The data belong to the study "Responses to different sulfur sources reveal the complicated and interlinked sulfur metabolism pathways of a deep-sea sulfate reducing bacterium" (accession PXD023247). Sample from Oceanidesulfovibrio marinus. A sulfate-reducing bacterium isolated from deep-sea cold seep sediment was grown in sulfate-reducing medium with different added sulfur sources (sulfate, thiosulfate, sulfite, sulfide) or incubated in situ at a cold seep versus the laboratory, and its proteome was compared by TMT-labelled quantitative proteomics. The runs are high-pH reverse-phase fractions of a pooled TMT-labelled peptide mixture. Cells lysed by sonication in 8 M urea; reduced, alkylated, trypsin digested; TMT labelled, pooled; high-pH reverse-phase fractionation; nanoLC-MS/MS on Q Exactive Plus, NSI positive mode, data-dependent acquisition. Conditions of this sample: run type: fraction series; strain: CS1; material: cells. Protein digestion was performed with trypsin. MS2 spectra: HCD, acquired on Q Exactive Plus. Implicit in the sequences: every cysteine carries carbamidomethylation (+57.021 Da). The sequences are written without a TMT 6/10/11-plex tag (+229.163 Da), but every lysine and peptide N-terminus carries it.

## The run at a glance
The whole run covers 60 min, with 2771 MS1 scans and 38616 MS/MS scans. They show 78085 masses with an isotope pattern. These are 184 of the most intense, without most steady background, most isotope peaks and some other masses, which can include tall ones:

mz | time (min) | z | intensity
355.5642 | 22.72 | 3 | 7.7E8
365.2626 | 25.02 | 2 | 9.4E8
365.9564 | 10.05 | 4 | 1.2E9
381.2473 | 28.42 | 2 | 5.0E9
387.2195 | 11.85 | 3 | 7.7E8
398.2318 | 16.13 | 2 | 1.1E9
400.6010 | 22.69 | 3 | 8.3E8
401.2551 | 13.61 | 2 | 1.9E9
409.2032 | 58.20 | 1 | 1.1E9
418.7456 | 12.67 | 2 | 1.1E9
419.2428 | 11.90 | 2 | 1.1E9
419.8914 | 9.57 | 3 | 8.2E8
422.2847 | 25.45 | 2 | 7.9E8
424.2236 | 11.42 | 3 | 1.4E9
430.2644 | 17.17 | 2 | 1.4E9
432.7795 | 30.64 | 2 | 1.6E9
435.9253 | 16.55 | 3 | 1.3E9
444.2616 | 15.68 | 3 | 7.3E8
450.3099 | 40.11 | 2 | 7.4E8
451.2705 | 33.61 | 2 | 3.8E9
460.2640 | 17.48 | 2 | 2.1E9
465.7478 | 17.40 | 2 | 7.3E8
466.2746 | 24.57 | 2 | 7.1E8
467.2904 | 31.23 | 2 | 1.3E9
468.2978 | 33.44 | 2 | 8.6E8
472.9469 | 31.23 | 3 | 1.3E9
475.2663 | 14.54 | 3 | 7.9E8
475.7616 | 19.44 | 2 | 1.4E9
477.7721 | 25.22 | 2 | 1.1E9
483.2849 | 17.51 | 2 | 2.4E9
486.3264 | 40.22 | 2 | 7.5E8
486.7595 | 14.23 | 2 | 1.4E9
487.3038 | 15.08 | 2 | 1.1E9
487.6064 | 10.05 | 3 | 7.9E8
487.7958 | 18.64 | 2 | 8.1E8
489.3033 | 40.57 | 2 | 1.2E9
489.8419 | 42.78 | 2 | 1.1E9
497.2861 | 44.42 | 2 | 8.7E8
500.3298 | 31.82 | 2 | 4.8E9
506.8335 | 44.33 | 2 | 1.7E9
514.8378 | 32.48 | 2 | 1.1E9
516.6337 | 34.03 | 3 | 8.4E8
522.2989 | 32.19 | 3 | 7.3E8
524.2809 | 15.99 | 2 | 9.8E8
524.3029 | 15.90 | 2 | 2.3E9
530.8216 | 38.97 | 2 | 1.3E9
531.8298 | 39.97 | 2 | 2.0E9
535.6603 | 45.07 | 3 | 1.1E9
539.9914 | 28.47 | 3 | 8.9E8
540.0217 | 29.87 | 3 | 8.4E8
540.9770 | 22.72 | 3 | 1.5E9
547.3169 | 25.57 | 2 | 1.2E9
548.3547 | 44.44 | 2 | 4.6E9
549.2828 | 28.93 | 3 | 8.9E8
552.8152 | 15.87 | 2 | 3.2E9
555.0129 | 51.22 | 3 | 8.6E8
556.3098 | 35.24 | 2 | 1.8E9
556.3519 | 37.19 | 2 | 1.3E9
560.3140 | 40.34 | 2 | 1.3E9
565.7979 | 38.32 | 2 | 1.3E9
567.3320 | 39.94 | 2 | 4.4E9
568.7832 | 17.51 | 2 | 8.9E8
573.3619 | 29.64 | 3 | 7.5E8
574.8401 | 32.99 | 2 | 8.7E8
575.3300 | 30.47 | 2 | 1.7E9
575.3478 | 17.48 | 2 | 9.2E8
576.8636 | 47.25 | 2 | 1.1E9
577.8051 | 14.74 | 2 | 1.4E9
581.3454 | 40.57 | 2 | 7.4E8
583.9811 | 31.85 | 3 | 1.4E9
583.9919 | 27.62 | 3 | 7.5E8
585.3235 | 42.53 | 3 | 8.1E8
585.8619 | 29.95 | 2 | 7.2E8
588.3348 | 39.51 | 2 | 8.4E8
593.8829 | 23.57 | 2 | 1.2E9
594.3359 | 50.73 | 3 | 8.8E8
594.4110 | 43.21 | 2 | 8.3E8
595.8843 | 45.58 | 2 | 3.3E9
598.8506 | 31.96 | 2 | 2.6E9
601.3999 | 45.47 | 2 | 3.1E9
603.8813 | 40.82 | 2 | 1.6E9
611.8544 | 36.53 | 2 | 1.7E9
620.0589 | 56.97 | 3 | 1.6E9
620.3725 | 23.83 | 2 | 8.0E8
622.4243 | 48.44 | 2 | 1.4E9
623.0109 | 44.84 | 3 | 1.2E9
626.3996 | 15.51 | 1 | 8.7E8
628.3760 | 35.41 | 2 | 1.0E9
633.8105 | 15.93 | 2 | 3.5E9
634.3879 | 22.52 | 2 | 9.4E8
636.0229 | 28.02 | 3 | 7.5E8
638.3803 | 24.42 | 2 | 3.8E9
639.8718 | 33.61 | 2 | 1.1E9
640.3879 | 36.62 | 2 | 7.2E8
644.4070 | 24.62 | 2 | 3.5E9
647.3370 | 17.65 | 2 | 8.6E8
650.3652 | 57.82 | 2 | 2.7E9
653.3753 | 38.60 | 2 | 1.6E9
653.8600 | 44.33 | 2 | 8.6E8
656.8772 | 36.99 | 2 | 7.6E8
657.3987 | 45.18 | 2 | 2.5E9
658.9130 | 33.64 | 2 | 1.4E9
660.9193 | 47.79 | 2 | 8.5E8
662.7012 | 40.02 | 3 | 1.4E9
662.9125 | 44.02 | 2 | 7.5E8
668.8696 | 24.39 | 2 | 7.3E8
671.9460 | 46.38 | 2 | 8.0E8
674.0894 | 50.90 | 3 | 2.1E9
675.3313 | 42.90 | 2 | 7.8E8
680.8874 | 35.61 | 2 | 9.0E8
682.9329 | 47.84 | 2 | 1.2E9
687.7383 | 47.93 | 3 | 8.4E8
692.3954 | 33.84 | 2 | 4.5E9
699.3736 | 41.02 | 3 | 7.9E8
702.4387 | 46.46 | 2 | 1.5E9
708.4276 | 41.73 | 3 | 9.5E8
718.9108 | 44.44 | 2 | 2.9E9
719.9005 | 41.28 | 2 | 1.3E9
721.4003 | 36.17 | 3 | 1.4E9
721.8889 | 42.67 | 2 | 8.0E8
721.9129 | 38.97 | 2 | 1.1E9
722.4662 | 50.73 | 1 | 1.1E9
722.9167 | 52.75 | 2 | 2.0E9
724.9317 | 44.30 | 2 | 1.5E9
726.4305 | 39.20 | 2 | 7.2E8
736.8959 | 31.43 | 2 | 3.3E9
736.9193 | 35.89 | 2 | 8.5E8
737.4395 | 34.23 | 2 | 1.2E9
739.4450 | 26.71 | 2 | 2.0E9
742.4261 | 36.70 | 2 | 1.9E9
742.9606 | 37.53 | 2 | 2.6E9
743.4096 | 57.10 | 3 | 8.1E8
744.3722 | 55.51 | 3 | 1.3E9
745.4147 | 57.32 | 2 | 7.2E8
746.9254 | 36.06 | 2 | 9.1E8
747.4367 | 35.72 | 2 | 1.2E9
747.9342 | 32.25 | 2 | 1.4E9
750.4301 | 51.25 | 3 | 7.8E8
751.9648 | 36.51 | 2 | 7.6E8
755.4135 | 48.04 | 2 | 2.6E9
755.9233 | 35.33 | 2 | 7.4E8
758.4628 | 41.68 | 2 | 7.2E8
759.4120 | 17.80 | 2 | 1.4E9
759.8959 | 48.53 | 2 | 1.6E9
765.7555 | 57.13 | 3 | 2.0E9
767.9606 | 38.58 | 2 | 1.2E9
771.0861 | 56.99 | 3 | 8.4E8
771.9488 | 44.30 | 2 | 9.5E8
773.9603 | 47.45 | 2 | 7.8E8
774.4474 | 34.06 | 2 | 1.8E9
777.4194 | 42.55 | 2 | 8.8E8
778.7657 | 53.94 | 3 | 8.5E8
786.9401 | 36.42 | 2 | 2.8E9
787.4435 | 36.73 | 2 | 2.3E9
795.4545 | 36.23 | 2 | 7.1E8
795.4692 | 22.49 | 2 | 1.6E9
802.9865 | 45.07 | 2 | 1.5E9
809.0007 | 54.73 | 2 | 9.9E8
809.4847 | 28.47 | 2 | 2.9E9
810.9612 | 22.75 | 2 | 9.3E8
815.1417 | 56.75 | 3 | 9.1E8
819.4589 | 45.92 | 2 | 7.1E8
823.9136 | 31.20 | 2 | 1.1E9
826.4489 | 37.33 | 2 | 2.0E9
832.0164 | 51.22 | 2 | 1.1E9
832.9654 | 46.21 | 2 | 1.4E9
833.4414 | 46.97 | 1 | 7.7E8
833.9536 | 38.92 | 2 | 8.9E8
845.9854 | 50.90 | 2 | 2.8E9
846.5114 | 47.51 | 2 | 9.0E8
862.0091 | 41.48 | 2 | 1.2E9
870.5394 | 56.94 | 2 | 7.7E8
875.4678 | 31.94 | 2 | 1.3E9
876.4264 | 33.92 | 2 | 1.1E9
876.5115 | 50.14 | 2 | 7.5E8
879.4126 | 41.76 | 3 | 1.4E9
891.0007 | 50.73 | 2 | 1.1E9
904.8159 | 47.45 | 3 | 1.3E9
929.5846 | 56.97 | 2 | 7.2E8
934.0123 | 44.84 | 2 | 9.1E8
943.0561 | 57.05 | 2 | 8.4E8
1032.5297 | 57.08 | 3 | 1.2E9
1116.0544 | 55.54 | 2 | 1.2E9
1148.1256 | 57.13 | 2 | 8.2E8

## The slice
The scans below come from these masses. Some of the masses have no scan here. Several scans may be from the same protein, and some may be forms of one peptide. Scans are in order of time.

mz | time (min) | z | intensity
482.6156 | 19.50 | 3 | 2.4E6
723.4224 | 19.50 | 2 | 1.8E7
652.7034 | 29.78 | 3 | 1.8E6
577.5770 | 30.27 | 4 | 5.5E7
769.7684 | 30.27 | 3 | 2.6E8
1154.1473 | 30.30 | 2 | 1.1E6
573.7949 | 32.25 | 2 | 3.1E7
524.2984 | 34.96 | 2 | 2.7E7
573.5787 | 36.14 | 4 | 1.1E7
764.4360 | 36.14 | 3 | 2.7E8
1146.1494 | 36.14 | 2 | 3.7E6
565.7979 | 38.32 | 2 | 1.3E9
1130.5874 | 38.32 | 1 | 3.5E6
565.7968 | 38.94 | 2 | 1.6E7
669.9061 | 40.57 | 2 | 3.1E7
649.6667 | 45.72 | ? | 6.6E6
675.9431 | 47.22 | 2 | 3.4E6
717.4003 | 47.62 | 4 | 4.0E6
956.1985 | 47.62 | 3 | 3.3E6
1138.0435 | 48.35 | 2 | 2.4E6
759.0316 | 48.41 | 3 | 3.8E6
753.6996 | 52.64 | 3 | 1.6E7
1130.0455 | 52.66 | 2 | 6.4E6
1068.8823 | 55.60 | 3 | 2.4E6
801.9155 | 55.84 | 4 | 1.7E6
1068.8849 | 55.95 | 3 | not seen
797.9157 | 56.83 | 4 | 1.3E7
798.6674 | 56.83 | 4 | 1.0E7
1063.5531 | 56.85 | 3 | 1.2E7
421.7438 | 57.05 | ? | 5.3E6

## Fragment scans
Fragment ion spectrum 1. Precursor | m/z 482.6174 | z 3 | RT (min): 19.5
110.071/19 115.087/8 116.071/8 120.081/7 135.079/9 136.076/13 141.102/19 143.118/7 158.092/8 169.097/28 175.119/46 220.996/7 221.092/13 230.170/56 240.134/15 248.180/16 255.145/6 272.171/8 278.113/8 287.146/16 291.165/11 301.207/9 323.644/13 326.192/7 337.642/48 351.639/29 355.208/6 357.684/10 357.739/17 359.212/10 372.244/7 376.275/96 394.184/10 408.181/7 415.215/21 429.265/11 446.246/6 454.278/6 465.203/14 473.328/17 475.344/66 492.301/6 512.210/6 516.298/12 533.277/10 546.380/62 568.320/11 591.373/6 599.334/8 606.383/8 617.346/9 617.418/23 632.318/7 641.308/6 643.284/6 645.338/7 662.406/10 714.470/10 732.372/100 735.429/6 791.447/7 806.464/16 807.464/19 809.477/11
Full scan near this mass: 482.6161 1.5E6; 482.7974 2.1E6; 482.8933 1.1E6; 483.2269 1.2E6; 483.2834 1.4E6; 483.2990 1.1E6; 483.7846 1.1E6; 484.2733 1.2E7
Candidate: AAGSTDPAAVK 0.99
Source protein: Branched-chain amino acid ABC transporter substrate-binding protein (DQK91_04950, A0A6P1ZNW6)
Fragment assignments: 230.170 is intact tag, 240.134 is internal PAA, 301.207 is b_1, 357.739 is y_5 2+, 372.244 is b_2, 376.275 is y_1, 429.265 is b_3, 475.344 is y_2, 516.298 is b_4, 546.380 is y_3, 599.334 is b_5-H2O, 617.346 is b_5, 617.418 is y_4, 714.470 is y_5, 732.372 is b_6

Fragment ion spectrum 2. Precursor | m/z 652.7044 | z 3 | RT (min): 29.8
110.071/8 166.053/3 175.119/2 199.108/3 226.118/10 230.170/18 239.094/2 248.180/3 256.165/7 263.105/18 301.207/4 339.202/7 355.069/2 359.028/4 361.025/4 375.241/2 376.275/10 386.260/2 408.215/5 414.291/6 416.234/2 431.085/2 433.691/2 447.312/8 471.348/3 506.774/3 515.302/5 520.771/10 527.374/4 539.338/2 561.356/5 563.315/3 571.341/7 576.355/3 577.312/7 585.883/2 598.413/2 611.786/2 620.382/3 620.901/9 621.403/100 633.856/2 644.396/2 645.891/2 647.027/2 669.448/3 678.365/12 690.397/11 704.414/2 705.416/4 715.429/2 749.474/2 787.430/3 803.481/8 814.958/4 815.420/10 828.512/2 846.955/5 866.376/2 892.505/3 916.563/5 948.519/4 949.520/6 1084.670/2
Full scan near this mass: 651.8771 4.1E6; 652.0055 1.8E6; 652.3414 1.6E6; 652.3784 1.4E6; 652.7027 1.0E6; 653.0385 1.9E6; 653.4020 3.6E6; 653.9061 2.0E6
Candidate: DAVYHPQLIENAK 0.99
Source protein: Branched-chain amino acid ABC transporter substrate-binding protein (DQK91_04950, A0A6P1ZNW6)
Fragment assignments: 110.071 is H immonium, 230.170 is intact tag, 339.202 is internal PQL, 376.275 is y_1, 408.215 is b_5 2+, 416.234 is b_2, 447.312 is y_2, 515.302 is b_3, 520.771 is b_7 2+, 561.356 is y_3, 571.341 is y_8 2+, 577.312 is b_8 2+, 633.856 is b_9 2+, 647.027 is p-NH3 3+, 678.365 is b_4, 690.397 is y_4, 787.430 is a_5, 803.481 is y_5, 815.420 is b_5, 916.563 is y_6

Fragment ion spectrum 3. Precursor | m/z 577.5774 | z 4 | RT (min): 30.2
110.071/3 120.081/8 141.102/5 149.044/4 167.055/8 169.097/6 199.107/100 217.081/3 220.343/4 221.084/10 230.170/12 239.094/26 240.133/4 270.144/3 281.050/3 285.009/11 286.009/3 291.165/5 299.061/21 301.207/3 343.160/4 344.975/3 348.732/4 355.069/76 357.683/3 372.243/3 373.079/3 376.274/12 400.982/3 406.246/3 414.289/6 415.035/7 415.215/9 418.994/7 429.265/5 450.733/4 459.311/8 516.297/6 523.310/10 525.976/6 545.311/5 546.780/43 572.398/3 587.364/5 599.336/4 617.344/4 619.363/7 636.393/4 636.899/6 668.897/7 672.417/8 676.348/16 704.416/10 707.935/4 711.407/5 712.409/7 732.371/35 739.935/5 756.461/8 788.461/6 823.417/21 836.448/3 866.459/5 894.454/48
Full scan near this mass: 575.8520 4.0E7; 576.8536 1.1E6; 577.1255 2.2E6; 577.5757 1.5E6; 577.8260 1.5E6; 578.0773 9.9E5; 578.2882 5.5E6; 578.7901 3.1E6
Against scan 1, the neutral mass is about 861.45 Da heavier. Shared peaks include scan 1's b_1, b_2, b_3, b_4, b_5, b_6 and y_1. Shifted by that mass, divided by the ion's charge: that scan's y_5 2+ to 788.461 (y_10 2+ here).
Candidate: AAGSTDPAAVKDEIM[Oxidation]K 0.99
Source protein: Branched-chain amino acid ABC transporter substrate-binding protein (DQK91_04950, A0A6P1ZNW6)
Fragment assignments: 230.170 is intact tag, 301.207 is b_1, 372.243 is b_2, 376.274 is y_1, 429.265 is b_3, 459.311 is y_2-CH4SO, 516.297 is b_4, 523.310 is y_2, 525.976 is y_10 3+, 572.398 is y_3-CH4SO, 587.364 is y_6-CH4SO 2+, 599.336 is b_5-H2O, 617.344 is b_5, 619.363 is y_6 2+, 636.393 is y_3, 636.899 is y_7-CH4SO 2+, 668.897 is y_7 2+, 672.417 is y_8-CH4SO 2+, 704.416 is y_8 2+, 707.935 is y_9-CH4SO 2+, 732.371 is b_6, 739.935 is y_9 2+, 756.461 is y_10-CH4SO 2+, 788.461 is y_10 2+, 836.448 is b_13 2+

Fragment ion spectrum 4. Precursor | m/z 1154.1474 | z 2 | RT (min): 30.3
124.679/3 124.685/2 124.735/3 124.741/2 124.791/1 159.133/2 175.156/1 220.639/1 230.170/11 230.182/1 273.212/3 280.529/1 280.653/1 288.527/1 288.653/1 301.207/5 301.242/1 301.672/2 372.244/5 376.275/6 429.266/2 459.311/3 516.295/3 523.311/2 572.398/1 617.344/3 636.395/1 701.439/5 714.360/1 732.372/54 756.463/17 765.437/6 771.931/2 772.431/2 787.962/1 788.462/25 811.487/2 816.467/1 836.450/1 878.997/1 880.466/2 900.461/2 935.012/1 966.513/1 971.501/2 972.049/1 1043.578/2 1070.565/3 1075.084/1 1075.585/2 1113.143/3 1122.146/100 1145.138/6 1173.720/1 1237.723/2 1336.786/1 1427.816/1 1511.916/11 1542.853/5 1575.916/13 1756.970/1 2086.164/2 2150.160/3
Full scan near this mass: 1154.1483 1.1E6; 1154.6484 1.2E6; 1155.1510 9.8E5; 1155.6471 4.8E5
The same neutral mass as scan 3, in a different charge state and at about the same time. The peaks in common include scan 3's b_4, b_5, b_6, b_13 2+, y_1, y_2, y_3 and y_10 2+.
Candidate: AAGSTDPAAVKDEIM[Oxidation]K 0.99
Source protein: Branched-chain amino acid ABC transporter substrate-binding protein (DQK91_04950, A0A6P1ZNW6)
Fragment assignments: 230.170 is intact tag, 273.212 is a_1, 301.207 is b_1, 372.244 is b_2, 376.275 is y_1, 429.266 is b_3, 459.311 is y_2-CH4SO, 516.295 is b_4, 523.311 is y_2, 572.398 is y_3-CH4SO, 617.344 is b_5, 636.395 is y_3, 701.439 is y_4-CH4SO, 714.360 is b_6-H2O, 732.372 is b_6, 756.463 is y_10-CH4SO 2+, 765.437 is y_4, 771.931 is b_12 2+, 772.431 is b_12 2+ M+1, 788.462 is y_10 2+, 811.487 is internal PAAVKD, 816.467 is y_5-CH4SO, 836.450 is b_13 2+, 880.466 is y_5, 900.461 is b_8, 966.513 is b_15 2+, 971.501 is b_9, 1070.565 is b_10, 1122.146 is p-CH4SO 2+, 1145.138 is p-H2O 2+, 1173.720 is y_6-CH4SO, 1237.723 is y_6, 1336.786 is y_7, 1427.816 is b_11, 1511.916 is y_10-CH4SO, 1542.853 is b_12, 1575.916 is y_10

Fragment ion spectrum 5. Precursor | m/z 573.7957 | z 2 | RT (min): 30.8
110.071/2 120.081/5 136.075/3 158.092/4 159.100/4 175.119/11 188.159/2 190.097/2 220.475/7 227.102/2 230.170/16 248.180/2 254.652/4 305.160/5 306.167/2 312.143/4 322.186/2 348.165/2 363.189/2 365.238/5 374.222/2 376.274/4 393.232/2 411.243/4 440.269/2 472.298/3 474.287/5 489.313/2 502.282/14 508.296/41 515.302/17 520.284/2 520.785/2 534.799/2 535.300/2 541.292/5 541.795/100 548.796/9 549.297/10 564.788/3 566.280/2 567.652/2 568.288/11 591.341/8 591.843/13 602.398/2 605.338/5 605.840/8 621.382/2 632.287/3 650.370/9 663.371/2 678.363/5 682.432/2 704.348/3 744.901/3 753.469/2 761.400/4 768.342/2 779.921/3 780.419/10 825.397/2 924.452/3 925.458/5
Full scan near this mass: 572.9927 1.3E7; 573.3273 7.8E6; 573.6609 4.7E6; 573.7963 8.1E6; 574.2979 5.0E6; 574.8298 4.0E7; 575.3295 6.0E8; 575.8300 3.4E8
Candidate: GLDYM[Oxidation]FR 0.90
Source protein: Branched-chain amino acid ABC transporter substrate-binding protein (DQK91_04950, A0A6P1ZNW6)
Fragment assignments: 120.081 is F immonium, 136.075 is Y immonium, 158.092 is y_1-NH3, 175.119 is y_1, 230.170 is intact tag, 305.160 is y_2-NH3, 322.186 is y_2, 515.302 is b_3, 541.795 is p-CH4SO 2+, 564.788 is p-H2O 2+, 568.288 is y_4-CH4SO, 632.287 is y_4, 650.370 is a_4, 678.363 is b_4, 761.400 is b_5-CH4SO, 825.397 is b_5

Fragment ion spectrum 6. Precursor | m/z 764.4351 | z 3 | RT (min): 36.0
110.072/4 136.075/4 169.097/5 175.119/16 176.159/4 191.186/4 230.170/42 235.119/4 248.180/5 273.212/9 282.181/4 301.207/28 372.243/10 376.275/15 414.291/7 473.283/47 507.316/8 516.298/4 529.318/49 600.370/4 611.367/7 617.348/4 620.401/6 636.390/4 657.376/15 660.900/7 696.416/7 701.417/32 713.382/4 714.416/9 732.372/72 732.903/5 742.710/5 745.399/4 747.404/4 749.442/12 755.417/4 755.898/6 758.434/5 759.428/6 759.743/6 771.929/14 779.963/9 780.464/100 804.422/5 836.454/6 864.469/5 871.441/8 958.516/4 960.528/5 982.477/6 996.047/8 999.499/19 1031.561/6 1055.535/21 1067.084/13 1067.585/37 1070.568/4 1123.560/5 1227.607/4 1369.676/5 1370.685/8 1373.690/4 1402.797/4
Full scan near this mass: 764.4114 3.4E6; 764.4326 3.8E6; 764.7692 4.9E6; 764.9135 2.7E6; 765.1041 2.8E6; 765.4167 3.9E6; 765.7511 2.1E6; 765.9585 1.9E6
Against scan 4, this peptide measures about 16.00 Da lighter. The peaks in common include scan 4's b_2, b_4, b_5, b_6, b_10, b_12 2+, b_13 2+ and y_1. Moved by the same mass, divided by the ion's charge: that scan's b_15 2+ to 958.516, y_2 to 507.316, y_3 to 620.401, y_4 to 749.442, y_5 to 864.469.
Candidate: AAGSTDPAAVKDEIMK 0.99
Source protein: Branched-chain amino acid ABC transporter substrate-binding protein (DQK91_04950, A0A6P1ZNW6)
Fragment assignments: 169.097 is internal PA, 230.170 is intact tag, 273.212 is a_1, 301.207 is b_1, 372.243 is b_2, 376.275 is y_1, 507.316 is y_2, 516.298 is b_4, 611.367 is y_6 2+, 617.348 is b_5, 620.401 is y_3, 660.900 is y_7 2+, 696.416 is y_8 2+, 714.416 is b_11 2+, 732.372 is b_6, 749.442 is y_4, 758.434 is p-H2O 3+, 771.929 is b_12 2+, 780.464 is y_10 2+, 836.454 is b_13 2+, 864.469 is y_5, 958.516 is b_15 2+, 960.528 is y_14 2+, 996.047 is y_15 2+, 1070.568 is b_10
Further peaks fit a co-eluting peptide: ALDQPWDQGLR, charge 2, m/z 764.41; its peaks: 175.119 is y_1, 414.291 is b_2, 473.283 is y_4, 529.318 is b_3, 657.376 is b_4, 871.441 is y_7, 999.499 is y_8, 1055.535 is b_7, 1227.607 is y_10

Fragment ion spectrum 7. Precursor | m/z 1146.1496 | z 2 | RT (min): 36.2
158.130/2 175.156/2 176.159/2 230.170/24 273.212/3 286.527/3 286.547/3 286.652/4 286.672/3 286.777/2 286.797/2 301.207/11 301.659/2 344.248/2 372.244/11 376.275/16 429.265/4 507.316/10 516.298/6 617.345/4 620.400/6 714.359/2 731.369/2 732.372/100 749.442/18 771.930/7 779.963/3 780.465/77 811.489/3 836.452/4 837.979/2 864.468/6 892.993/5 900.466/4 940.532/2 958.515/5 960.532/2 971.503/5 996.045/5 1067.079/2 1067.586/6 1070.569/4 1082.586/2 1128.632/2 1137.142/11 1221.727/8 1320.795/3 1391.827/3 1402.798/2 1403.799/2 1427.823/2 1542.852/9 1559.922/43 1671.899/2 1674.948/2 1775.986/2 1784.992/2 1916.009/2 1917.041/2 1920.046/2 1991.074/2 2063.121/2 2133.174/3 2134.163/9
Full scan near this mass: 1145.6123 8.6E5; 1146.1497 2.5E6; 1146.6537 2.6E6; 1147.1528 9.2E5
Same neutral mass as scan 6, in a different charge state and at about the same time. Recurring here: that scan's y_1, y_2, y_3, y_4, y_5, y_10 2+, y_14 2+ and y_15 2+.
Candidate: AAGSTDPAAVKDEIMK 0.99
Source protein: Branched-chain amino acid ABC transporter substrate-binding protein (DQK91_04950, A0A6P1ZNW6)
Fragment assignments: 230.170 is intact tag, 273.212 is a_1, 301.207 is b_1, 344.248 is a_2, 372.244 is b_2, 376.275 is y_1, 429.265 is b_3, 507.316 is y_2, 516.298 is b_4, 617.345 is b_5, 620.400 is y_3, 714.359 is b_6-H2O, 732.372 is b_6, 749.442 is y_4, 771.930 is b_12 2+, 780.465 is y_10 2+, 811.489 is internal PAAVKD, 836.452 is b_13 2+, 837.979 is y_11 2+, 864.468 is y_5, 892.993 is b_14 2+, 900.466 is b_8, 958.515 is b_15 2+, 960.532 is y_14 2+, 971.503 is b_9, 996.045 is y_15 2+, 1070.569 is b_10, 1137.142 is p-H2O 2+, 1221.727 is y_6, 1320.795 is y_7, 1391.827 is y_8, 1427.823 is b_11, 1542.852 is b_12, 1559.922 is y_10, 1671.899 is b_13, 1674.948 is y_11, 1775.986 is y_12, 1784.992 is b_14, 1916.009 is b_15, 1920.046 is y_14, 1991.074 is y_15

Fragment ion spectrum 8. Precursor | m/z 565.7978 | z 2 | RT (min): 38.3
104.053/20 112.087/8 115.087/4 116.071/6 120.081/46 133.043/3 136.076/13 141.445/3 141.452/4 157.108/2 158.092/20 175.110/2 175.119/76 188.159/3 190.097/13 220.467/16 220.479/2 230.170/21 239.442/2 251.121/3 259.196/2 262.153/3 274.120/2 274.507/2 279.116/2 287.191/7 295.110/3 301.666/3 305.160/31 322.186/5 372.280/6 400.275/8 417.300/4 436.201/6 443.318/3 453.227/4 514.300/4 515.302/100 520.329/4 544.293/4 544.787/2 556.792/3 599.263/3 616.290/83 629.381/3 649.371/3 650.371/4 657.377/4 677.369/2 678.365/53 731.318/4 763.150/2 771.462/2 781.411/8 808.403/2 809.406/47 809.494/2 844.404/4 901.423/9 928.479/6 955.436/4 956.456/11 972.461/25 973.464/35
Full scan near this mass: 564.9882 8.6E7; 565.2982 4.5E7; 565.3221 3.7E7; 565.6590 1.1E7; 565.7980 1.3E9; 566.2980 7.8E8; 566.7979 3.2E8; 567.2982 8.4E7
Compared with scan 5, this peptide measures about 16.00 Da lighter. The peaks in common include scan 5's b_3, b_4, y_1 and y_2. Shifted by that mass: that scan's b_5 to 809.406, y_4 to 616.290.
Candidate: GLDYMFR 0.99
Source protein: Branched-chain amino acid ABC transporter substrate-binding protein (DQK91_04950, A0A6P1ZNW6)
Fragment assignments: 104.053 is M immonium, 112.087 is R-NH3 immonium, 120.081 is F immonium, 136.076 is Y immonium, 157.108 is y_1-H2O, 158.092 is y_1-NH3, 175.119 is y_1, 230.170 is intact tag, 251.121 is internal MF-CO, 259.196 is a_1, 279.116 is internal MF, 287.191 is b_1, 295.110 is internal YM, 305.160 is y_2-NH3, 322.186 is y_2, 372.280 is a_2, 400.275 is b_2, 436.201 is y_3-NH3, 453.227 is y_3, 515.302 is b_3, 556.792 is p-H2O 2+, 599.263 is y_4-NH3, 616.290 is y_4, 650.371 is a_4, 678.365 is b_4, 731.318 is y_5, 781.411 is a_5, 809.406 is b_5, 844.404 is y_6
Further peaks fit a co-eluting peptide: ENAIICLESGK, charge 3, m/z 564.65; its peaks: 520.329 is y_3, 544.293 is b_3, 649.371 is y_4, 657.377 is b_4

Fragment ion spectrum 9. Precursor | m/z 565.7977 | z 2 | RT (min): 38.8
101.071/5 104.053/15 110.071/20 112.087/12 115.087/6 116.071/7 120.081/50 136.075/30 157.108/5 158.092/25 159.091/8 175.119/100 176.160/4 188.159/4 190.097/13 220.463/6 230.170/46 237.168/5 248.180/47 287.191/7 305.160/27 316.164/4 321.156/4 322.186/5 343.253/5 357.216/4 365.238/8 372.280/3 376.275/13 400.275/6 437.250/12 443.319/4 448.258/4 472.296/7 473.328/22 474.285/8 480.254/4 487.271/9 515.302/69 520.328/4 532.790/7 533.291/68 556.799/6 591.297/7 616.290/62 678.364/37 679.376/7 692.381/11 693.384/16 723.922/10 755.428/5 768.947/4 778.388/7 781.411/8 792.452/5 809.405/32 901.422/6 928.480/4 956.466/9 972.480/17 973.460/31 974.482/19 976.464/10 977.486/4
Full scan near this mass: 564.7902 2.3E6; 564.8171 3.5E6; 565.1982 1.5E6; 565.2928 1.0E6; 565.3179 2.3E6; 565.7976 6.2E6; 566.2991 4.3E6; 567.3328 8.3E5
Same precursor as scan 8. Recurring here: that scan's b_1, b_2, b_3, b_4, b_5, y_1, y_2 and y_4.
Candidate: GLDYMFR 0.99
Source protein: Branched-chain amino acid ABC transporter substrate-binding protein (DQK91_04950, A0A6P1ZNW6)
Fragment assignments: 104.053 is M immonium, 112.087 is R-NH3 immonium, 120.081 is F immonium, 136.075 is Y immonium, 157.108 is y_1-H2O, 158.092 is y_1-NH3, 175.119 is y_1, 230.170 is intact tag, 287.191 is b_1, 305.160 is y_2-NH3, 322.186 is y_2, 372.280 is a_2, 400.275 is b_2, 515.302 is b_3, 616.290 is y_4, 678.364 is b_4, 781.411 is a_5, 809.405 is b_5, 928.480 is a_6, 956.466 is b_6

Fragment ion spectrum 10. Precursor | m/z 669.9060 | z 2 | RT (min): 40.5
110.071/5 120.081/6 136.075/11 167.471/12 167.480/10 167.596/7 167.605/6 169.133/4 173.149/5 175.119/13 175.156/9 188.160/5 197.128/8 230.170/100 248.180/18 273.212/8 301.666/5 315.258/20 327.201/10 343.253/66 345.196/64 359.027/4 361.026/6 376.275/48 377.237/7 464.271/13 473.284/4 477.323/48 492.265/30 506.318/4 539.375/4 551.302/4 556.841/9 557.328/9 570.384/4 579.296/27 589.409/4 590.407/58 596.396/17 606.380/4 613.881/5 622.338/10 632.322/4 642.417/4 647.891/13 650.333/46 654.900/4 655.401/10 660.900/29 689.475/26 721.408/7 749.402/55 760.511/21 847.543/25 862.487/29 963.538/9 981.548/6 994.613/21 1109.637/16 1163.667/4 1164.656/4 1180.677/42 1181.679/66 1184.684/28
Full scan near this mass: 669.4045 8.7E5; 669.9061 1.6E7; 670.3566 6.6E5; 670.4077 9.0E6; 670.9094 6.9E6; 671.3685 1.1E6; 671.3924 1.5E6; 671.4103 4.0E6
Candidate: DFSAVLTK 0.99
Source protein: Branched-chain amino acid ABC transporter substrate-binding protein (DQK91_04950, A0A6P1ZNW6)
Fragment assignments: 120.081 is F immonium, 230.170 is intact tag, 345.196 is b_1, 376.275 is y_1, 464.271 is a_2, 477.323 is y_2, 492.265 is b_2, 551.302 is a_3, 579.296 is b_3, 590.407 is y_3, 622.338 is a_4, 632.322 is b_4-H2O, 650.333 is b_4, 660.900 is p-H2O 2+, 689.475 is y_4, 721.408 is a_5, 749.402 is b_5, 760.511 is y_5, 847.543 is y_6, 862.487 is b_6, 963.538 is b_7, 994.613 is y_7

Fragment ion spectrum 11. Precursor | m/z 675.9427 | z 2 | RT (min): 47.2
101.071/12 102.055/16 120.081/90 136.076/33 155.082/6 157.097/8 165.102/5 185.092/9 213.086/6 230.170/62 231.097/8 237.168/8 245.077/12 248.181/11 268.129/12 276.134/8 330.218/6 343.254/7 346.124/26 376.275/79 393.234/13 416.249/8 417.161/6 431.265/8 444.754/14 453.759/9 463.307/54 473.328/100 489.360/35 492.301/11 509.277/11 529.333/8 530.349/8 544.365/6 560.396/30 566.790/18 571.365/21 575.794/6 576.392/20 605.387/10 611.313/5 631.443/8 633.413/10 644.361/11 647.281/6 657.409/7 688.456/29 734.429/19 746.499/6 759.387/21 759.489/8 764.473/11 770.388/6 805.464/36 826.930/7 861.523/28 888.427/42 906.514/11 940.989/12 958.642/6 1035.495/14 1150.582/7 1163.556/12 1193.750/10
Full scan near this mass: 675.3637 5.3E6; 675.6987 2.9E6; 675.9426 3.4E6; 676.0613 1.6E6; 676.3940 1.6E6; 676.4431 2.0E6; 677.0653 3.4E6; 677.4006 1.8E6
Candidate: YVLLSGIK 0.98
Source protein: Branched-chain amino acid ABC transporter substrate-binding protein (DQK91_04950, A0A6P1ZNW6)
Fragment assignments: 136.076 is Y immonium, 230.170 is intact tag, 376.275 is y_1, 393.234 is b_1, 489.360 is y_2, 492.301 is b_2, 605.387 is b_3, 633.413 is y_4, 746.499 is y_5, 958.642 is y_7

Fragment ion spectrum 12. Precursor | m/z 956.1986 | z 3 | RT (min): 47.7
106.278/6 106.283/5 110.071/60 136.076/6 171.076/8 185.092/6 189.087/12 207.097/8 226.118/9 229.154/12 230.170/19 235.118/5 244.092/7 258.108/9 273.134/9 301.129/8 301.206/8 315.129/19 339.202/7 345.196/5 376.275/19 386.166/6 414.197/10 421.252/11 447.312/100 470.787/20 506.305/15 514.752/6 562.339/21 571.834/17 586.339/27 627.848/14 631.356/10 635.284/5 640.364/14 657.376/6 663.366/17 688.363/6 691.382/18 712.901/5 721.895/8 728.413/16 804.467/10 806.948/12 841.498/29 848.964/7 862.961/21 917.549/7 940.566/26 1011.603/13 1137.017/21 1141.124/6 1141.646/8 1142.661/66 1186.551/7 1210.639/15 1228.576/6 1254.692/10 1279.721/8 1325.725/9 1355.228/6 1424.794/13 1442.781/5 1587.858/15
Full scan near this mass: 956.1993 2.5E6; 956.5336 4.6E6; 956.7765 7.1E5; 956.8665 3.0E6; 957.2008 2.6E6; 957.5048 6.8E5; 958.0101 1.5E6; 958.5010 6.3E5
Candidate: AGIDAAIVAQDAVYHPQLIEN[Deamidated]AK 0.99
Source protein: Branched-chain amino acid ABC transporter substrate-binding protein (DQK91_04950, A0A6P1ZNW6)
Fragment assignments: 110.071 is H immonium, 136.076 is Y immonium, 226.118 is internal PQ, 230.170 is intact tag, 235.118 is internal HP, 244.092 is internal QD, 258.108 is internal DAA, 273.134 is internal YH-CO, 301.129 is internal YH, 301.206 is b_1, 315.129 is internal AQD, 339.202 is internal PQL, 376.275 is y_1, 386.166 is internal AQDA, 414.197 is internal VAQD, 447.312 is y_2, 562.339 is y_3, 571.834 is y_8 2+, 586.339 is b_4, 631.356 is y_9-H2O 2+, 640.364 is y_9 2+, 657.376 is b_5, 691.382 is y_4, 721.895 is y_10 2+, 728.413 is b_6, 804.467 is y_5, 806.948 is y_12 2+, 841.498 is b_7, 862.961 is b_15 2+, 917.549 is y_6, 940.566 is b_8, 1011.603 is b_9, 1141.124 is y_19 2+, 1142.661 is y_8, 1210.639 is b_21 2+, 1254.692 is b_11, 1279.721 is y_9, 1325.725 is b_12, 1424.794 is b_13, 1442.781 is y_10, 1587.858 is b_14

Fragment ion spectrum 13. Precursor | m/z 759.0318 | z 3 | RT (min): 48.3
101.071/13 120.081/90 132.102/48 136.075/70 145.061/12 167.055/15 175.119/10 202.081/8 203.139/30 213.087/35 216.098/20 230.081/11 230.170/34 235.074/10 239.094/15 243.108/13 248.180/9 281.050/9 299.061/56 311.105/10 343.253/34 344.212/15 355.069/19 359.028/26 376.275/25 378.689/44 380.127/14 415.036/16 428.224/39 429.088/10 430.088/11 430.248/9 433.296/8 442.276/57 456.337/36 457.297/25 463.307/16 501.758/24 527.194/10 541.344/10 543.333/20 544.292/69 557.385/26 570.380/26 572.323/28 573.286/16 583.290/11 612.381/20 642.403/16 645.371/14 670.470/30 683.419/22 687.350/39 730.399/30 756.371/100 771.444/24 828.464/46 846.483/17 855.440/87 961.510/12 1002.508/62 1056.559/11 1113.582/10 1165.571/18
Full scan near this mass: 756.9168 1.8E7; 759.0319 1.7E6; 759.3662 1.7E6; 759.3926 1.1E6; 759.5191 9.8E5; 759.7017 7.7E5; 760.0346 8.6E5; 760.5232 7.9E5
Candidate: EANPDVFYM[Oxidation]SLQNSSSGAL 0.90
Source protein: Branched-chain amino acid ABC transporter substrate-binding protein (DQK91_04950, A0A6P1ZNW6)
Fragment assignments: 101.071 is Q immonium, 120.081 is F immonium, 132.102 is y_1, 136.075 is Y immonium, 203.139 is y_2, 216.098 is internal SGA, 230.170 is intact tag, 430.248 is b_2, 544.292 is b_3, 756.371 is b_5, 855.440 is b_6, 1002.508 is b_7, 1165.571 is b_8

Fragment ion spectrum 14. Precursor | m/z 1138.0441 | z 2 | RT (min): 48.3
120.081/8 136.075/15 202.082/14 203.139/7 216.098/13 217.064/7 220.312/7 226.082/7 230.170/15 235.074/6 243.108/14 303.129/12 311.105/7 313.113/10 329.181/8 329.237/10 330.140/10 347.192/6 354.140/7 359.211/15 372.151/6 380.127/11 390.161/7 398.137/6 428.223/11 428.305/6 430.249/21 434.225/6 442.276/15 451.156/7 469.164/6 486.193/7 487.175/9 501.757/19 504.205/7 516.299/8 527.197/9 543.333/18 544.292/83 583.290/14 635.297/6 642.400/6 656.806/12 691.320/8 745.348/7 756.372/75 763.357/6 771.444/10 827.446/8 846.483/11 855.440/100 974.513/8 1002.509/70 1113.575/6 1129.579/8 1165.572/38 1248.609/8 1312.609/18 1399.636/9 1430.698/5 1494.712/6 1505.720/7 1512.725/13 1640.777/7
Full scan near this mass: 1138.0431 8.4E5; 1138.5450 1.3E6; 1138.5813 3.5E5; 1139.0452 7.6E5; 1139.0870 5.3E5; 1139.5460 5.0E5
Same neutral mass as scan 13, at another charge and at about the same time. The peaks in common include that scan's b_2, b_3, b_5, b_6, b_7, b_8 and y_2.
Candidate: EANPDVFYM[Oxidation]SLQNSSSGAL 0.99
Source protein: Branched-chain amino acid ABC transporter substrate-binding protein (DQK91_04950, A0A6P1ZNW6)
Fragment assignments: 120.081 is F immonium, 136.075 is Y immonium, 202.082 is internal NS, 203.139 is y_2, 216.098 is internal SGA, 217.064 is internal M[Oxidation]S-H2O, 230.170 is intact tag, 235.074 is internal M[Oxidation]S, 243.108 is internal QN, 303.129 is internal SSGA, 311.105 is internal YM[Oxidation], 329.181 is y_4-H2O, 330.140 is internal QNS, 347.192 is y_4, 359.211 is b_1, 380.127 is internal YM[Oxidation]S-H2O, 398.137 is internal YM[Oxidation]S, 430.249 is b_2, 434.225 is y_5, 516.299 is a_3, 544.292 is b_3, 635.297 is y_7, 745.348 is y_8-H2O, 756.372 is b_5, 763.357 is y_8, 827.446 is a_6, 855.440 is b_6, 974.513 is a_7, 1002.509 is b_7, 1165.572 is b_8, 1248.609 is b_9-CH4SO, 1312.609 is b_9, 1399.636 is b_10, 1494.712 is b_11-H2O, 1512.725 is b_11, 1640.777 is b_12

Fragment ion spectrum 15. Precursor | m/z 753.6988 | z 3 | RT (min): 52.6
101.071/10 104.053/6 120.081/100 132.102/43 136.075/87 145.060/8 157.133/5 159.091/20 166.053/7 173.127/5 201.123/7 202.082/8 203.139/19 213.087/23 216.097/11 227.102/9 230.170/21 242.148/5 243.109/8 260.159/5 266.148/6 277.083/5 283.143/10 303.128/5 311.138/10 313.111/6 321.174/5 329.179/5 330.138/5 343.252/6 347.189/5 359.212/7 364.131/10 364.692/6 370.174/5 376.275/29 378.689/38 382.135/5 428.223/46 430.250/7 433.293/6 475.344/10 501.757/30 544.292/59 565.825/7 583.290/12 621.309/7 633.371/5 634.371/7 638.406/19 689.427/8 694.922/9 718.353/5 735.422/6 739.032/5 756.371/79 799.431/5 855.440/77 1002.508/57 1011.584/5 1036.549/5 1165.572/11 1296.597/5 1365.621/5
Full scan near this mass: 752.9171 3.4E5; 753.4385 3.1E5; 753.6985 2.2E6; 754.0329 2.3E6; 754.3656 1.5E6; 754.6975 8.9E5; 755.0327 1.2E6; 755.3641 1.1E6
Relative to scan 13, this peptide measures about 16.00 Da lighter. Shared peaks include scan 13's b_2, b_3, b_5, b_6, b_7, b_8, y_1 and y_2.
Candidate: EANPDVFYMSLQNSSSGAL 0.99
Source protein: Branched-chain amino acid ABC transporter substrate-binding protein (DQK91_04950, A0A6P1ZNW6)
Fragment assignments: 101.071 is Q immonium, 104.053 is M immonium, 120.081 is F immonium, 132.102 is y_1, 136.075 is Y immonium, 145.060 is internal SG, 173.127 is internal SL-CO, 201.123 is internal SL, 202.082 is internal NS, 203.139 is y_2, 213.087 is internal PD, 216.097 is internal SGA, 230.170 is intact tag, 242.148 is y_3-H2O, 243.109 is internal QN, 260.159 is y_3, 283.143 is internal FY-CO, 303.128 is internal SSGA, 311.138 is internal FY, 329.179 is y_4-H2O, 330.138 is internal QNS, 347.189 is y_4, 359.212 is b_1, 430.250 is b_2, 544.292 is b_3, 756.371 is b_5, 855.440 is b_6, 1002.508 is b_7, 1165.572 is b_8, 1365.621 is b_10-H2O

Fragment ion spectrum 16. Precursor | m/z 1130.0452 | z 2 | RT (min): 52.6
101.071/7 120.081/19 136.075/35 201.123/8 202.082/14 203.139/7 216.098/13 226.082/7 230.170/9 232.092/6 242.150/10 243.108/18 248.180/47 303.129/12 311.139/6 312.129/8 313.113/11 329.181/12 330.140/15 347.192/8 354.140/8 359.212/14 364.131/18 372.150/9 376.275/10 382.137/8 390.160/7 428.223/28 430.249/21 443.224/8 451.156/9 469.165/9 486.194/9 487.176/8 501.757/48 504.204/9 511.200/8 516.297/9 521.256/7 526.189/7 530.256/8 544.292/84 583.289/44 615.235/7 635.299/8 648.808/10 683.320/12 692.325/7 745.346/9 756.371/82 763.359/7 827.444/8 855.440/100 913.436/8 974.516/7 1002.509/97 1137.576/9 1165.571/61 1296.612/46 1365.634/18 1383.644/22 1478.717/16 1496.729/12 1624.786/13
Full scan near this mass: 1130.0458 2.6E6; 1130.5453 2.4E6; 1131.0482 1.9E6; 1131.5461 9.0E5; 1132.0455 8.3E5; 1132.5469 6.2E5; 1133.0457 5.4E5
Same neutral mass as scan 15, at another charge and at about the same time. Shared peaks include that scan's b_2, b_3, b_5, b_6, b_7, b_8, y_2 and y_4.
Candidate: EANPDVFYMSLQNSSSGAL 0.99
Source protein: Branched-chain amino acid ABC transporter substrate-binding protein (DQK91_04950, A0A6P1ZNW6)
Fragment assignments: 101.071 is Q immonium, 120.081 is F immonium, 136.075 is Y immonium, 201.123 is internal SL, 202.082 is internal NS, 203.139 is y_2, 216.098 is internal SGA, 230.170 is intact tag, 232.092 is internal SSG, 242.150 is y_3-H2O, 243.108 is internal QN, 303.129 is internal SSGA, 311.139 is internal FY, 312.129 is internal QNS-H2O, 329.181 is y_4-H2O, 330.140 is internal QNS, 347.192 is y_4, 359.212 is b_1, 430.249 is b_2, 443.224 is internal SLQN, 516.297 is a_3, 521.256 is y_6, 544.292 is b_3, 635.299 is y_7, 745.346 is y_8-H2O, 756.371 is b_5, 763.359 is y_8, 827.444 is a_6, 855.440 is b_6, 974.516 is a_7, 1002.509 is b_7, 1137.576 is a_8, 1165.571 is b_8, 1296.612 is b_9, 1365.634 is b_10-H2O, 1383.644 is b_10, 1478.717 is b_11-H2O, 1496.729 is b_11, 1624.786 is b_12

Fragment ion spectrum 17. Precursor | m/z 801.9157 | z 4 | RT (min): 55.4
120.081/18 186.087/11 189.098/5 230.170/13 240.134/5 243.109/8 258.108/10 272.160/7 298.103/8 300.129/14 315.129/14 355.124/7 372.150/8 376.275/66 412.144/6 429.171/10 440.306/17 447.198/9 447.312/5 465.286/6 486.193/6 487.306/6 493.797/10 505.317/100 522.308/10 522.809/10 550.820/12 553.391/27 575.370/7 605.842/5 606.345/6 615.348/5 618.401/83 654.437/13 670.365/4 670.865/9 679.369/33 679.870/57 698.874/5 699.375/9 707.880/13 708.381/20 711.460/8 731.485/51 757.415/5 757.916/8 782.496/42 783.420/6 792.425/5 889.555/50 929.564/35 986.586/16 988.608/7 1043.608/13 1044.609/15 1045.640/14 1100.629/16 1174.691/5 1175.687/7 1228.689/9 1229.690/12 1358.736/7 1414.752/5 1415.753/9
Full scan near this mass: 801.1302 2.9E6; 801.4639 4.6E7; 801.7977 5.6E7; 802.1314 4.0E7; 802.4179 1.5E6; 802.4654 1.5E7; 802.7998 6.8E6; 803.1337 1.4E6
Candidate: EANPDVFYM[Oxidation]SLQNSSSGALM[Oxidation]LIQAK 0.60
Source protein: Branched-chain amino acid ABC transporter substrate-binding protein (DQK91_04950, A0A6P1ZNW6), if the peptide is right
Fragment assignments: 120.081 is F immonium, 230.170 is intact tag, 376.275 is y_1, 447.312 is y_2, 522.809 is y_7-NH3 2+, 575.370 is y_3

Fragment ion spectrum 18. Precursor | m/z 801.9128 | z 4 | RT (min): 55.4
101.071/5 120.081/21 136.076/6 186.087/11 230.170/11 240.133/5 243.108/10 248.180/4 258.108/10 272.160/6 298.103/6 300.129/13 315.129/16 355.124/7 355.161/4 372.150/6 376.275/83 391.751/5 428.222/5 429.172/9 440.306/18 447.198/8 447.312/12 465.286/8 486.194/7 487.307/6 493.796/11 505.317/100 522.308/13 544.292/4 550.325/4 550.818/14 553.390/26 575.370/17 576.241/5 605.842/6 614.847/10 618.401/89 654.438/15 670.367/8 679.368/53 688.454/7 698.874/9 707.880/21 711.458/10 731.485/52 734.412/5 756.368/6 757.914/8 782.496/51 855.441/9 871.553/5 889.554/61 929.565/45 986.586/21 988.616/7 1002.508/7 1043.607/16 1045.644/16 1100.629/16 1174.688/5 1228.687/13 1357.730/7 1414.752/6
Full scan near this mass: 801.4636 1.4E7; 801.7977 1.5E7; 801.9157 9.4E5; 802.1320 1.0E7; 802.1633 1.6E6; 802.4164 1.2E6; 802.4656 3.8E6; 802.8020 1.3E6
Relative to scan 14, this peptide measures about 929.55 Da heavier. Shared peaks include that scan's b_3, b_5, b_6 and b_7.
Candidate: EANPDVFYM[Oxidation]SLQNSSSGALM[Oxidation]LIQAK 0.90
Source protein: Branched-chain amino acid ABC transporter substrate-binding protein (DQK91_04950, A0A6P1ZNW6)
Fragment assignments: 101.071 is Q immonium, 120.081 is F immonium, 136.076 is Y immonium, 230.170 is intact tag, 376.275 is y_1, 447.312 is y_2, 544.292 is b_3, 575.370 is y_3, 688.454 is y_4, 756.368 is b_5, 855.441 is b_6, 1002.508 is b_7

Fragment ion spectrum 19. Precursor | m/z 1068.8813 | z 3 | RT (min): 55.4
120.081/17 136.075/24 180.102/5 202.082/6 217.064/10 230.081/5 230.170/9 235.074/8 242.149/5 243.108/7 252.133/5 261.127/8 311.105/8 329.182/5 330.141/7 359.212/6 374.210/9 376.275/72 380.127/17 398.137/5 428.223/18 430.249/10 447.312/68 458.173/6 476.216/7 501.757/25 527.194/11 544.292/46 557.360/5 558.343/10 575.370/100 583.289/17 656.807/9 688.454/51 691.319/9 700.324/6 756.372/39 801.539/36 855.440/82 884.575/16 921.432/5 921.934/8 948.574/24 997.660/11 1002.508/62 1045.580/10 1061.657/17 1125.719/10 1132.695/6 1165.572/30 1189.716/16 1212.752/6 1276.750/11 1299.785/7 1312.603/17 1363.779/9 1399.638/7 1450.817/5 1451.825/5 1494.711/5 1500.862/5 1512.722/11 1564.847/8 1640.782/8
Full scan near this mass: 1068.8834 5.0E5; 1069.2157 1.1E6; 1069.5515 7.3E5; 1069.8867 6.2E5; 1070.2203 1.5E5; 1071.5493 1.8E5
Same neutral mass as scan 18, in a different charge state and at about the same time. Recurring here: scan 18's b_3, b_5, b_6, b_7, y_1, y_2, y_3 and y_4.
Candidate: EANPDVFYM[Oxidation]SLQNSSSGALM[Oxidation]LIQAK 0.99
Source protein: Branched-chain amino acid ABC transporter substrate-binding protein (DQK91_04950, A0A6P1ZNW6)
Fragment assignments: 120.081 is F immonium, 136.075 is Y immonium, 202.082 is internal NS, 217.064 is internal M[Oxidation]S-H2O, 230.170 is intact tag, 235.074 is internal M[Oxidation]S, 242.149 is internal LQ, 243.108 is internal QN, 261.127 is internal LM[Oxidation], 311.105 is internal YM[Oxidation], 329.182 is internal SLQ, 330.141 is internal QNS, 359.212 is b_1, 374.210 is internal LM[Oxidation]L, 376.275 is y_1, 380.127 is internal YM[Oxidation]S-H2O, 398.137 is internal YM[Oxidation]S, 430.249 is b_2, 447.312 is y_2, 458.173 is internal FYM[Oxidation], 476.216 is internal M[Oxidation]SLQ, 544.292 is b_3, 557.360 is y_3-H2O, 558.343 is y_3-NH3, 575.370 is y_3, 688.454 is y_4, 756.372 is b_5, 801.539 is y_5, 855.440 is b_6, 884.575 is y_6-CH4SO, 948.574 is y_6, 997.660 is y_7-CH4SO, 1002.508 is b_7, 1061.657 is y_7, 1125.719 is y_9-CH4SO, 1132.695 is y_8, 1165.572 is b_8, 1189.716 is y_9, 1212.752 is y_10-CH4SO, 1276.750 is y_10, 1299.785 is y_11-CH4SO, 1312.603 is b_9, 1363.779 is y_11, 1399.638 is b_10, 1450.817 is y_12, 1451.825 is y_12 M+1, 1494.711 is b_11-H2O, 1500.862 is y_13-CH4SO, 1512.722 is b_11, 1564.847 is y_13, 1640.782 is b_12

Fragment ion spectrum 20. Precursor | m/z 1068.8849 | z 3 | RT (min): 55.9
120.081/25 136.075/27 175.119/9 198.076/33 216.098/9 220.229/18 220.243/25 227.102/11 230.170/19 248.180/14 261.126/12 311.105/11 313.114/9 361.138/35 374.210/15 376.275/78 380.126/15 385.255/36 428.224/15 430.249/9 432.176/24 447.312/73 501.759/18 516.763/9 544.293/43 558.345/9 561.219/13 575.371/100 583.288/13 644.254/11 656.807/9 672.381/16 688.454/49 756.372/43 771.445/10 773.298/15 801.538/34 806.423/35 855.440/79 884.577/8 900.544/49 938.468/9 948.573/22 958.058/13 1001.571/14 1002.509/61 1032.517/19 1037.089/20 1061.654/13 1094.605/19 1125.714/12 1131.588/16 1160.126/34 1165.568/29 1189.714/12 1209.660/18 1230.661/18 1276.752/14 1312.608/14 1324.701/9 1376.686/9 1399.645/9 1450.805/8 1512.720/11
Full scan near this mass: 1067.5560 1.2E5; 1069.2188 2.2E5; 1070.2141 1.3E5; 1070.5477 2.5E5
The same neutral mass as scan 18, at another charge. Recurring here: scan 18's b_3, b_5, b_6, b_7, y_1, y_2, y_3 and y_4.
Candidate: EANPDVFYM[Oxidation]SLQNSSSGALM[Oxidation]LIQAK 0.99
Source protein: Branched-chain amino acid ABC transporter substrate-binding protein (DQK91_04950, A0A6P1ZNW6)
Fragment assignments: 120.081 is F immonium, 136.075 is Y immonium, 216.098 is internal SGA, 230.170 is intact tag, 261.126 is internal LM[Oxidation], 311.105 is internal YM[Oxidation], 374.210 is internal LM[Oxidation]L, 376.275 is y_1, 430.249 is b_2, 447.312 is y_2, 544.293 is b_3, 558.345 is y_3-NH3, 575.371 is y_3, 688.454 is y_4, 756.372 is b_5, 801.538 is y_5, 855.440 is b_6, 884.577 is y_6-CH4SO, 948.573 is y_6, 1002.509 is b_7, 1061.654 is y_7, 1125.714 is y_9-CH4SO, 1165.568 is b_8, 1189.714 is y_9, 1276.752 is y_10, 1312.608 is b_9, 1399.645 is b_10, 1450.805 is y_12, 1512.720 is b_11

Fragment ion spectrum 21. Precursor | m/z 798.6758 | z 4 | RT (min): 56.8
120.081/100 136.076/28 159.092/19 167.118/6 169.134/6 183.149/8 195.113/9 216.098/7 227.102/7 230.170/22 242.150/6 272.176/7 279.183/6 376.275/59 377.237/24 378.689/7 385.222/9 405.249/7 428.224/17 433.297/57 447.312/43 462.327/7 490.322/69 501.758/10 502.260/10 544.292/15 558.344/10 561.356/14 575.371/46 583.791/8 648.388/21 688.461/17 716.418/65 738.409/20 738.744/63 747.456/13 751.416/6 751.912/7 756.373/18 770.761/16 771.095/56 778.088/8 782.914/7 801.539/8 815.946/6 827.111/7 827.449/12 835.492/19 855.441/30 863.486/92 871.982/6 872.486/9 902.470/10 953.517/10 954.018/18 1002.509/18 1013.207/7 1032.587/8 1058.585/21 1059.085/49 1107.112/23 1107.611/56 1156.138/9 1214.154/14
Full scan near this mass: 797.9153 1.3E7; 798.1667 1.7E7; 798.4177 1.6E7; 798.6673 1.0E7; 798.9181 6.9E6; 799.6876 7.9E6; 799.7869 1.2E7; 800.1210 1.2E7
Candidate: EANPDVFYMSLQNSSSGALM[Oxidation]LIQAK selected as M+3 0.55; or EANPDVFYM[Oxidation]SLQNSSSGALMLIQAK selected as M+3 0.35
Source protein: Branched-chain amino acid ABC transporter substrate-binding protein (DQK91_04950, A0A6P1ZNW6)
Fragment assignments (top candidate): 120.081 is F immonium, 136.076 is Y immonium, 216.098 is internal SGA, 230.170 is intact tag, 242.150 is internal GAL, 376.275 is y_1, 447.312 is y_2, 544.292 is b_3, 558.344 is y_3-NH3, 575.371 is y_3, 688.461 is y_4, 756.373 is b_5, 801.539 is y_5, 827.449 is a_6, 855.441 is b_6, 1002.509 is b_7

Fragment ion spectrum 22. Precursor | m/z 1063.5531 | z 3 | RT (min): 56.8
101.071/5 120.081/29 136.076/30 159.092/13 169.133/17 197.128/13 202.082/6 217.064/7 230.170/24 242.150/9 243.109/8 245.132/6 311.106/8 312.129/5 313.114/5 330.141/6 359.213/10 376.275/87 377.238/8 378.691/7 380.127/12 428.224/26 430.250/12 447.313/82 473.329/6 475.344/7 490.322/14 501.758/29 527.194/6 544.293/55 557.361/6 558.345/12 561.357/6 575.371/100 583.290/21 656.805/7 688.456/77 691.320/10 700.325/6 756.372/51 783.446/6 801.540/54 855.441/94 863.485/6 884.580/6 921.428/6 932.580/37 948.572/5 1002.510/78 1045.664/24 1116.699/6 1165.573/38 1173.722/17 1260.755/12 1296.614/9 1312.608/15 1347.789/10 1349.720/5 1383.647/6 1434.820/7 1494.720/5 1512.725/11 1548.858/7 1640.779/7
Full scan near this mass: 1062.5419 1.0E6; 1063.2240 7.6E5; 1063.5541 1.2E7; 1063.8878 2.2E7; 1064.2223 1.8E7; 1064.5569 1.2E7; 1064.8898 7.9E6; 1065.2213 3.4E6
Compared with scan 19, the neutral mass is about 15.98 Da lighter. Shared peaks include scan 19's b_9, b_11, b_12, y_1, y_2, y_3, y_4 and y_5. Shifted by that mass: that scan's y_6 to 932.580, y_7 to 1045.664, y_8 to 1116.699, y_9 to 1173.722, y_10 to 1260.755.
Candidate: EANPDVFYM[Oxidation]SLQNSSSGALMLIQAK 0.99
Source protein: Branched-chain amino acid ABC transporter substrate-binding protein (DQK91_04950, A0A6P1ZNW6)
Fragment assignments: 101.071 is Q immonium, 120.081 is F immonium, 136.076 is Y immonium, 202.082 is internal NS, 230.170 is intact tag, 242.150 is internal LQ, 243.109 is internal QN, 245.132 is internal LM, 311.106 is internal YM[Oxidation], 312.129 is internal QNS-H2O, 330.141 is internal QNS, 359.213 is b_1, 376.275 is y_1, 430.250 is b_2, 447.313 is y_2, 544.293 is b_3, 557.361 is y_3-H2O, 558.345 is y_3-NH3, 575.371 is y_3, 688.456 is y_4, 756.372 is b_5, 801.540 is y_5, 855.441 is b_6, 932.580 is y_6, 1002.510 is b_7, 1045.664 is y_7, 1116.699 is y_8, 1165.573 is b_8, 1173.722 is y_9, 1260.755 is y_10, 1312.608 is b_9, 1347.789 is y_11, 1434.820 is y_12, 1494.720 is b_11-H2O, 1512.725 is b_11, 1548.858 is y_13, 1640.779 is b_12

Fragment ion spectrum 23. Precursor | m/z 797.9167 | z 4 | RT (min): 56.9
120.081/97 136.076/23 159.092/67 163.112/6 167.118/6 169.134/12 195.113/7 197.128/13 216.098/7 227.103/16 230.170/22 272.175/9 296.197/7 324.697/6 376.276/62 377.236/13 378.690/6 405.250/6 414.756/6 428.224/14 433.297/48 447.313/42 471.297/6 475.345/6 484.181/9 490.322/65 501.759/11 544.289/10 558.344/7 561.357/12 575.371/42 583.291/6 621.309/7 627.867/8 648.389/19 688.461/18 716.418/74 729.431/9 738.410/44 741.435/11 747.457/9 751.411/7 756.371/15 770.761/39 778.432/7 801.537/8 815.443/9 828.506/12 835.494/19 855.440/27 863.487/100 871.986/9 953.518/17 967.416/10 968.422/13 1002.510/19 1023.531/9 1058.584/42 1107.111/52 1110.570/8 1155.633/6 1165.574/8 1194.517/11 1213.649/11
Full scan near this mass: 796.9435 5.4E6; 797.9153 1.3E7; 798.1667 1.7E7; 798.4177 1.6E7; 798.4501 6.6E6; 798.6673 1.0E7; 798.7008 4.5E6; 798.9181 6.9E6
Same neutral mass as scan 22, at another charge and at about the same time. A modification may sit on another residue here, which would move the fragments between the two sites. Shared peaks include scan 22's b_6, b_7, b_8, y_1, y_2, y_3, y_4 and y_5.
Candidate: EANPDVFYMSLQNSSSGALM[Oxidation]LIQAK 0.55; or EANPDVFYM[Oxidation]SLQNSSSGALMLIQAK 0.35
Source protein: Branched-chain amino acid ABC transporter substrate-binding protein (DQK91_04950, A0A6P1ZNW6)
Fragment assignments (top candidate): 120.081 is F immonium, 136.076 is Y immonium, 216.098 is internal SGA, 230.170 is intact tag, 376.276 is y_1, 447.313 is y_2, 544.289 is b_3, 558.344 is y_3-NH3, 575.371 is y_3, 688.461 is y_4, 756.371 is b_5, 801.537 is y_5, 855.440 is b_6, 1002.510 is b_7, 1165.574 is b_8

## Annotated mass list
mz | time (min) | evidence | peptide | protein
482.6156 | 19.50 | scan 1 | AAGSTDPAAVK | Branched-chain amino acid ABC transporter substrate-binding protein (A0A6P1ZNW6)
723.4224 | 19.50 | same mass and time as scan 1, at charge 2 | AAGSTDPAAVK | Branched-chain amino acid ABC transporter substrate-binding protein (A0A6P1ZNW6)
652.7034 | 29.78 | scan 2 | DAVYHPQLIENAK | Branched-chain amino acid ABC transporter substrate-binding protein (A0A6P1ZNW6)
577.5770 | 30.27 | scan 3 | AAGSTDPAAVKDEIM[Oxidation]K | Branched-chain amino acid ABC transporter substrate-binding protein (A0A6P1ZNW6)
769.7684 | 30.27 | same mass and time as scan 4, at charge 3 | AAGSTDPAAVKDEIM[Oxidation]K | Branched-chain amino acid ABC transporter substrate-binding protein (A0A6P1ZNW6)
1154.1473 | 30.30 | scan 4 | AAGSTDPAAVKDEIM[Oxidation]K | Branched-chain amino acid ABC transporter substrate-binding protein (A0A6P1ZNW6)
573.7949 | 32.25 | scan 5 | GLDYM[Oxidation]FR | Branched-chain amino acid ABC transporter substrate-binding protein (A0A6P1ZNW6)
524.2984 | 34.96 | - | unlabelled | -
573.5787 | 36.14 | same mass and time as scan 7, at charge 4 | AAGSTDPAAVKDEIMK | Branched-chain amino acid ABC transporter substrate-binding protein (A0A6P1ZNW6)
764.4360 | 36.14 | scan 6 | AAGSTDPAAVKDEIMK | Branched-chain amino acid ABC transporter substrate-binding protein (A0A6P1ZNW6)
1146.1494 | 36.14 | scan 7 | AAGSTDPAAVKDEIMK | Branched-chain amino acid ABC transporter substrate-binding protein (A0A6P1ZNW6)
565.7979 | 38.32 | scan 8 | GLDYMFR | Branched-chain amino acid ABC transporter substrate-binding protein (A0A6P1ZNW6)
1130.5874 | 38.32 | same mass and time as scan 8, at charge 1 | GLDYMFR | Branched-chain amino acid ABC transporter substrate-binding protein (A0A6P1ZNW6)
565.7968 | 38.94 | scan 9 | GLDYMFR | Branched-chain amino acid ABC transporter substrate-binding protein (A0A6P1ZNW6)
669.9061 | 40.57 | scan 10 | DFSAVLTK | Branched-chain amino acid ABC transporter substrate-binding protein (A0A6P1ZNW6)
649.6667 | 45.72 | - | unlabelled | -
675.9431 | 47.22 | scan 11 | YVLLSGIK | Branched-chain amino acid ABC transporter substrate-binding protein (A0A6P1ZNW6)
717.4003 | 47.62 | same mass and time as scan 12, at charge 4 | AGIDAAIVAQDAVYHPQLIEN[Deamidated]AK | Branched-chain amino acid ABC transporter substrate-binding protein (A0A6P1ZNW6)
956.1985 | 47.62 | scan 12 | AGIDAAIVAQDAVYHPQLIEN[Deamidated]AK | Branched-chain amino acid ABC transporter substrate-binding protein (A0A6P1ZNW6)
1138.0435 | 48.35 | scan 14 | EANPDVFYM[Oxidation]SLQNSSSGAL | Branched-chain amino acid ABC transporter substrate-binding protein (A0A6P1ZNW6)
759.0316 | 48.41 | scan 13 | EANPDVFYM[Oxidation]SLQNSSSGAL | Branched-chain amino acid ABC transporter substrate-binding protein (A0A6P1ZNW6)
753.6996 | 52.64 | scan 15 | EANPDVFYMSLQNSSSGAL | Branched-chain amino acid ABC transporter substrate-binding protein (A0A6P1ZNW6)
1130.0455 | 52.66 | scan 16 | EANPDVFYMSLQNSSSGAL | Branched-chain amino acid ABC transporter substrate-binding protein (A0A6P1ZNW6)
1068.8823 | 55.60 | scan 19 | EANPDVFYM[Oxidation]SLQNSSSGALM[Oxidation]LIQAK | Branched-chain amino acid ABC transporter substrate-binding protein (A0A6P1ZNW6)
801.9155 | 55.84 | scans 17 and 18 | EANPDVFYM[Oxidation]SLQNSSSGALM[Oxidation]LIQAK | Branched-chain amino acid ABC transporter substrate-binding protein (A0A6P1ZNW6)
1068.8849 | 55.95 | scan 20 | EANPDVFYM[Oxidation]SLQNSSSGALM[Oxidation]LIQAK | Branched-chain amino acid ABC transporter substrate-binding protein (A0A6P1ZNW6)
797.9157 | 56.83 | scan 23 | EANPDVFYMSLQNSSSGALM[Oxidation]LIQAK (site uncertain) | Branched-chain amino acid ABC transporter substrate-binding protein (A0A6P1ZNW6)
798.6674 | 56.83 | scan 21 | EANPDVFYMSLQNSSSGALM[Oxidation]LIQAK selected as M+3 (site uncertain) | Branched-chain amino acid ABC transporter substrate-binding protein (A0A6P1ZNW6)
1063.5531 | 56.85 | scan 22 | EANPDVFYM[Oxidation]SLQNSSSGALMLIQAK | Branched-chain amino acid ABC transporter substrate-binding protein (A0A6P1ZNW6)
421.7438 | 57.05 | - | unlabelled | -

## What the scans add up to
- Scans 1, 2, 3, 4, 5, 6, 7, 8, 9, 10, 11, 12, 13, 14, 15, 16, 18, 19, 20, 21, 22 and 23: 9 peptides of Branched-chain amino acid ABC transporter substrate-binding protein (DQK91_04950, A0A6P1ZNW6). These scans cover residues 136-142, 207-214, 217-241, 243-265 and 310-333 of its 377 residues. Scan 17 may belong here too.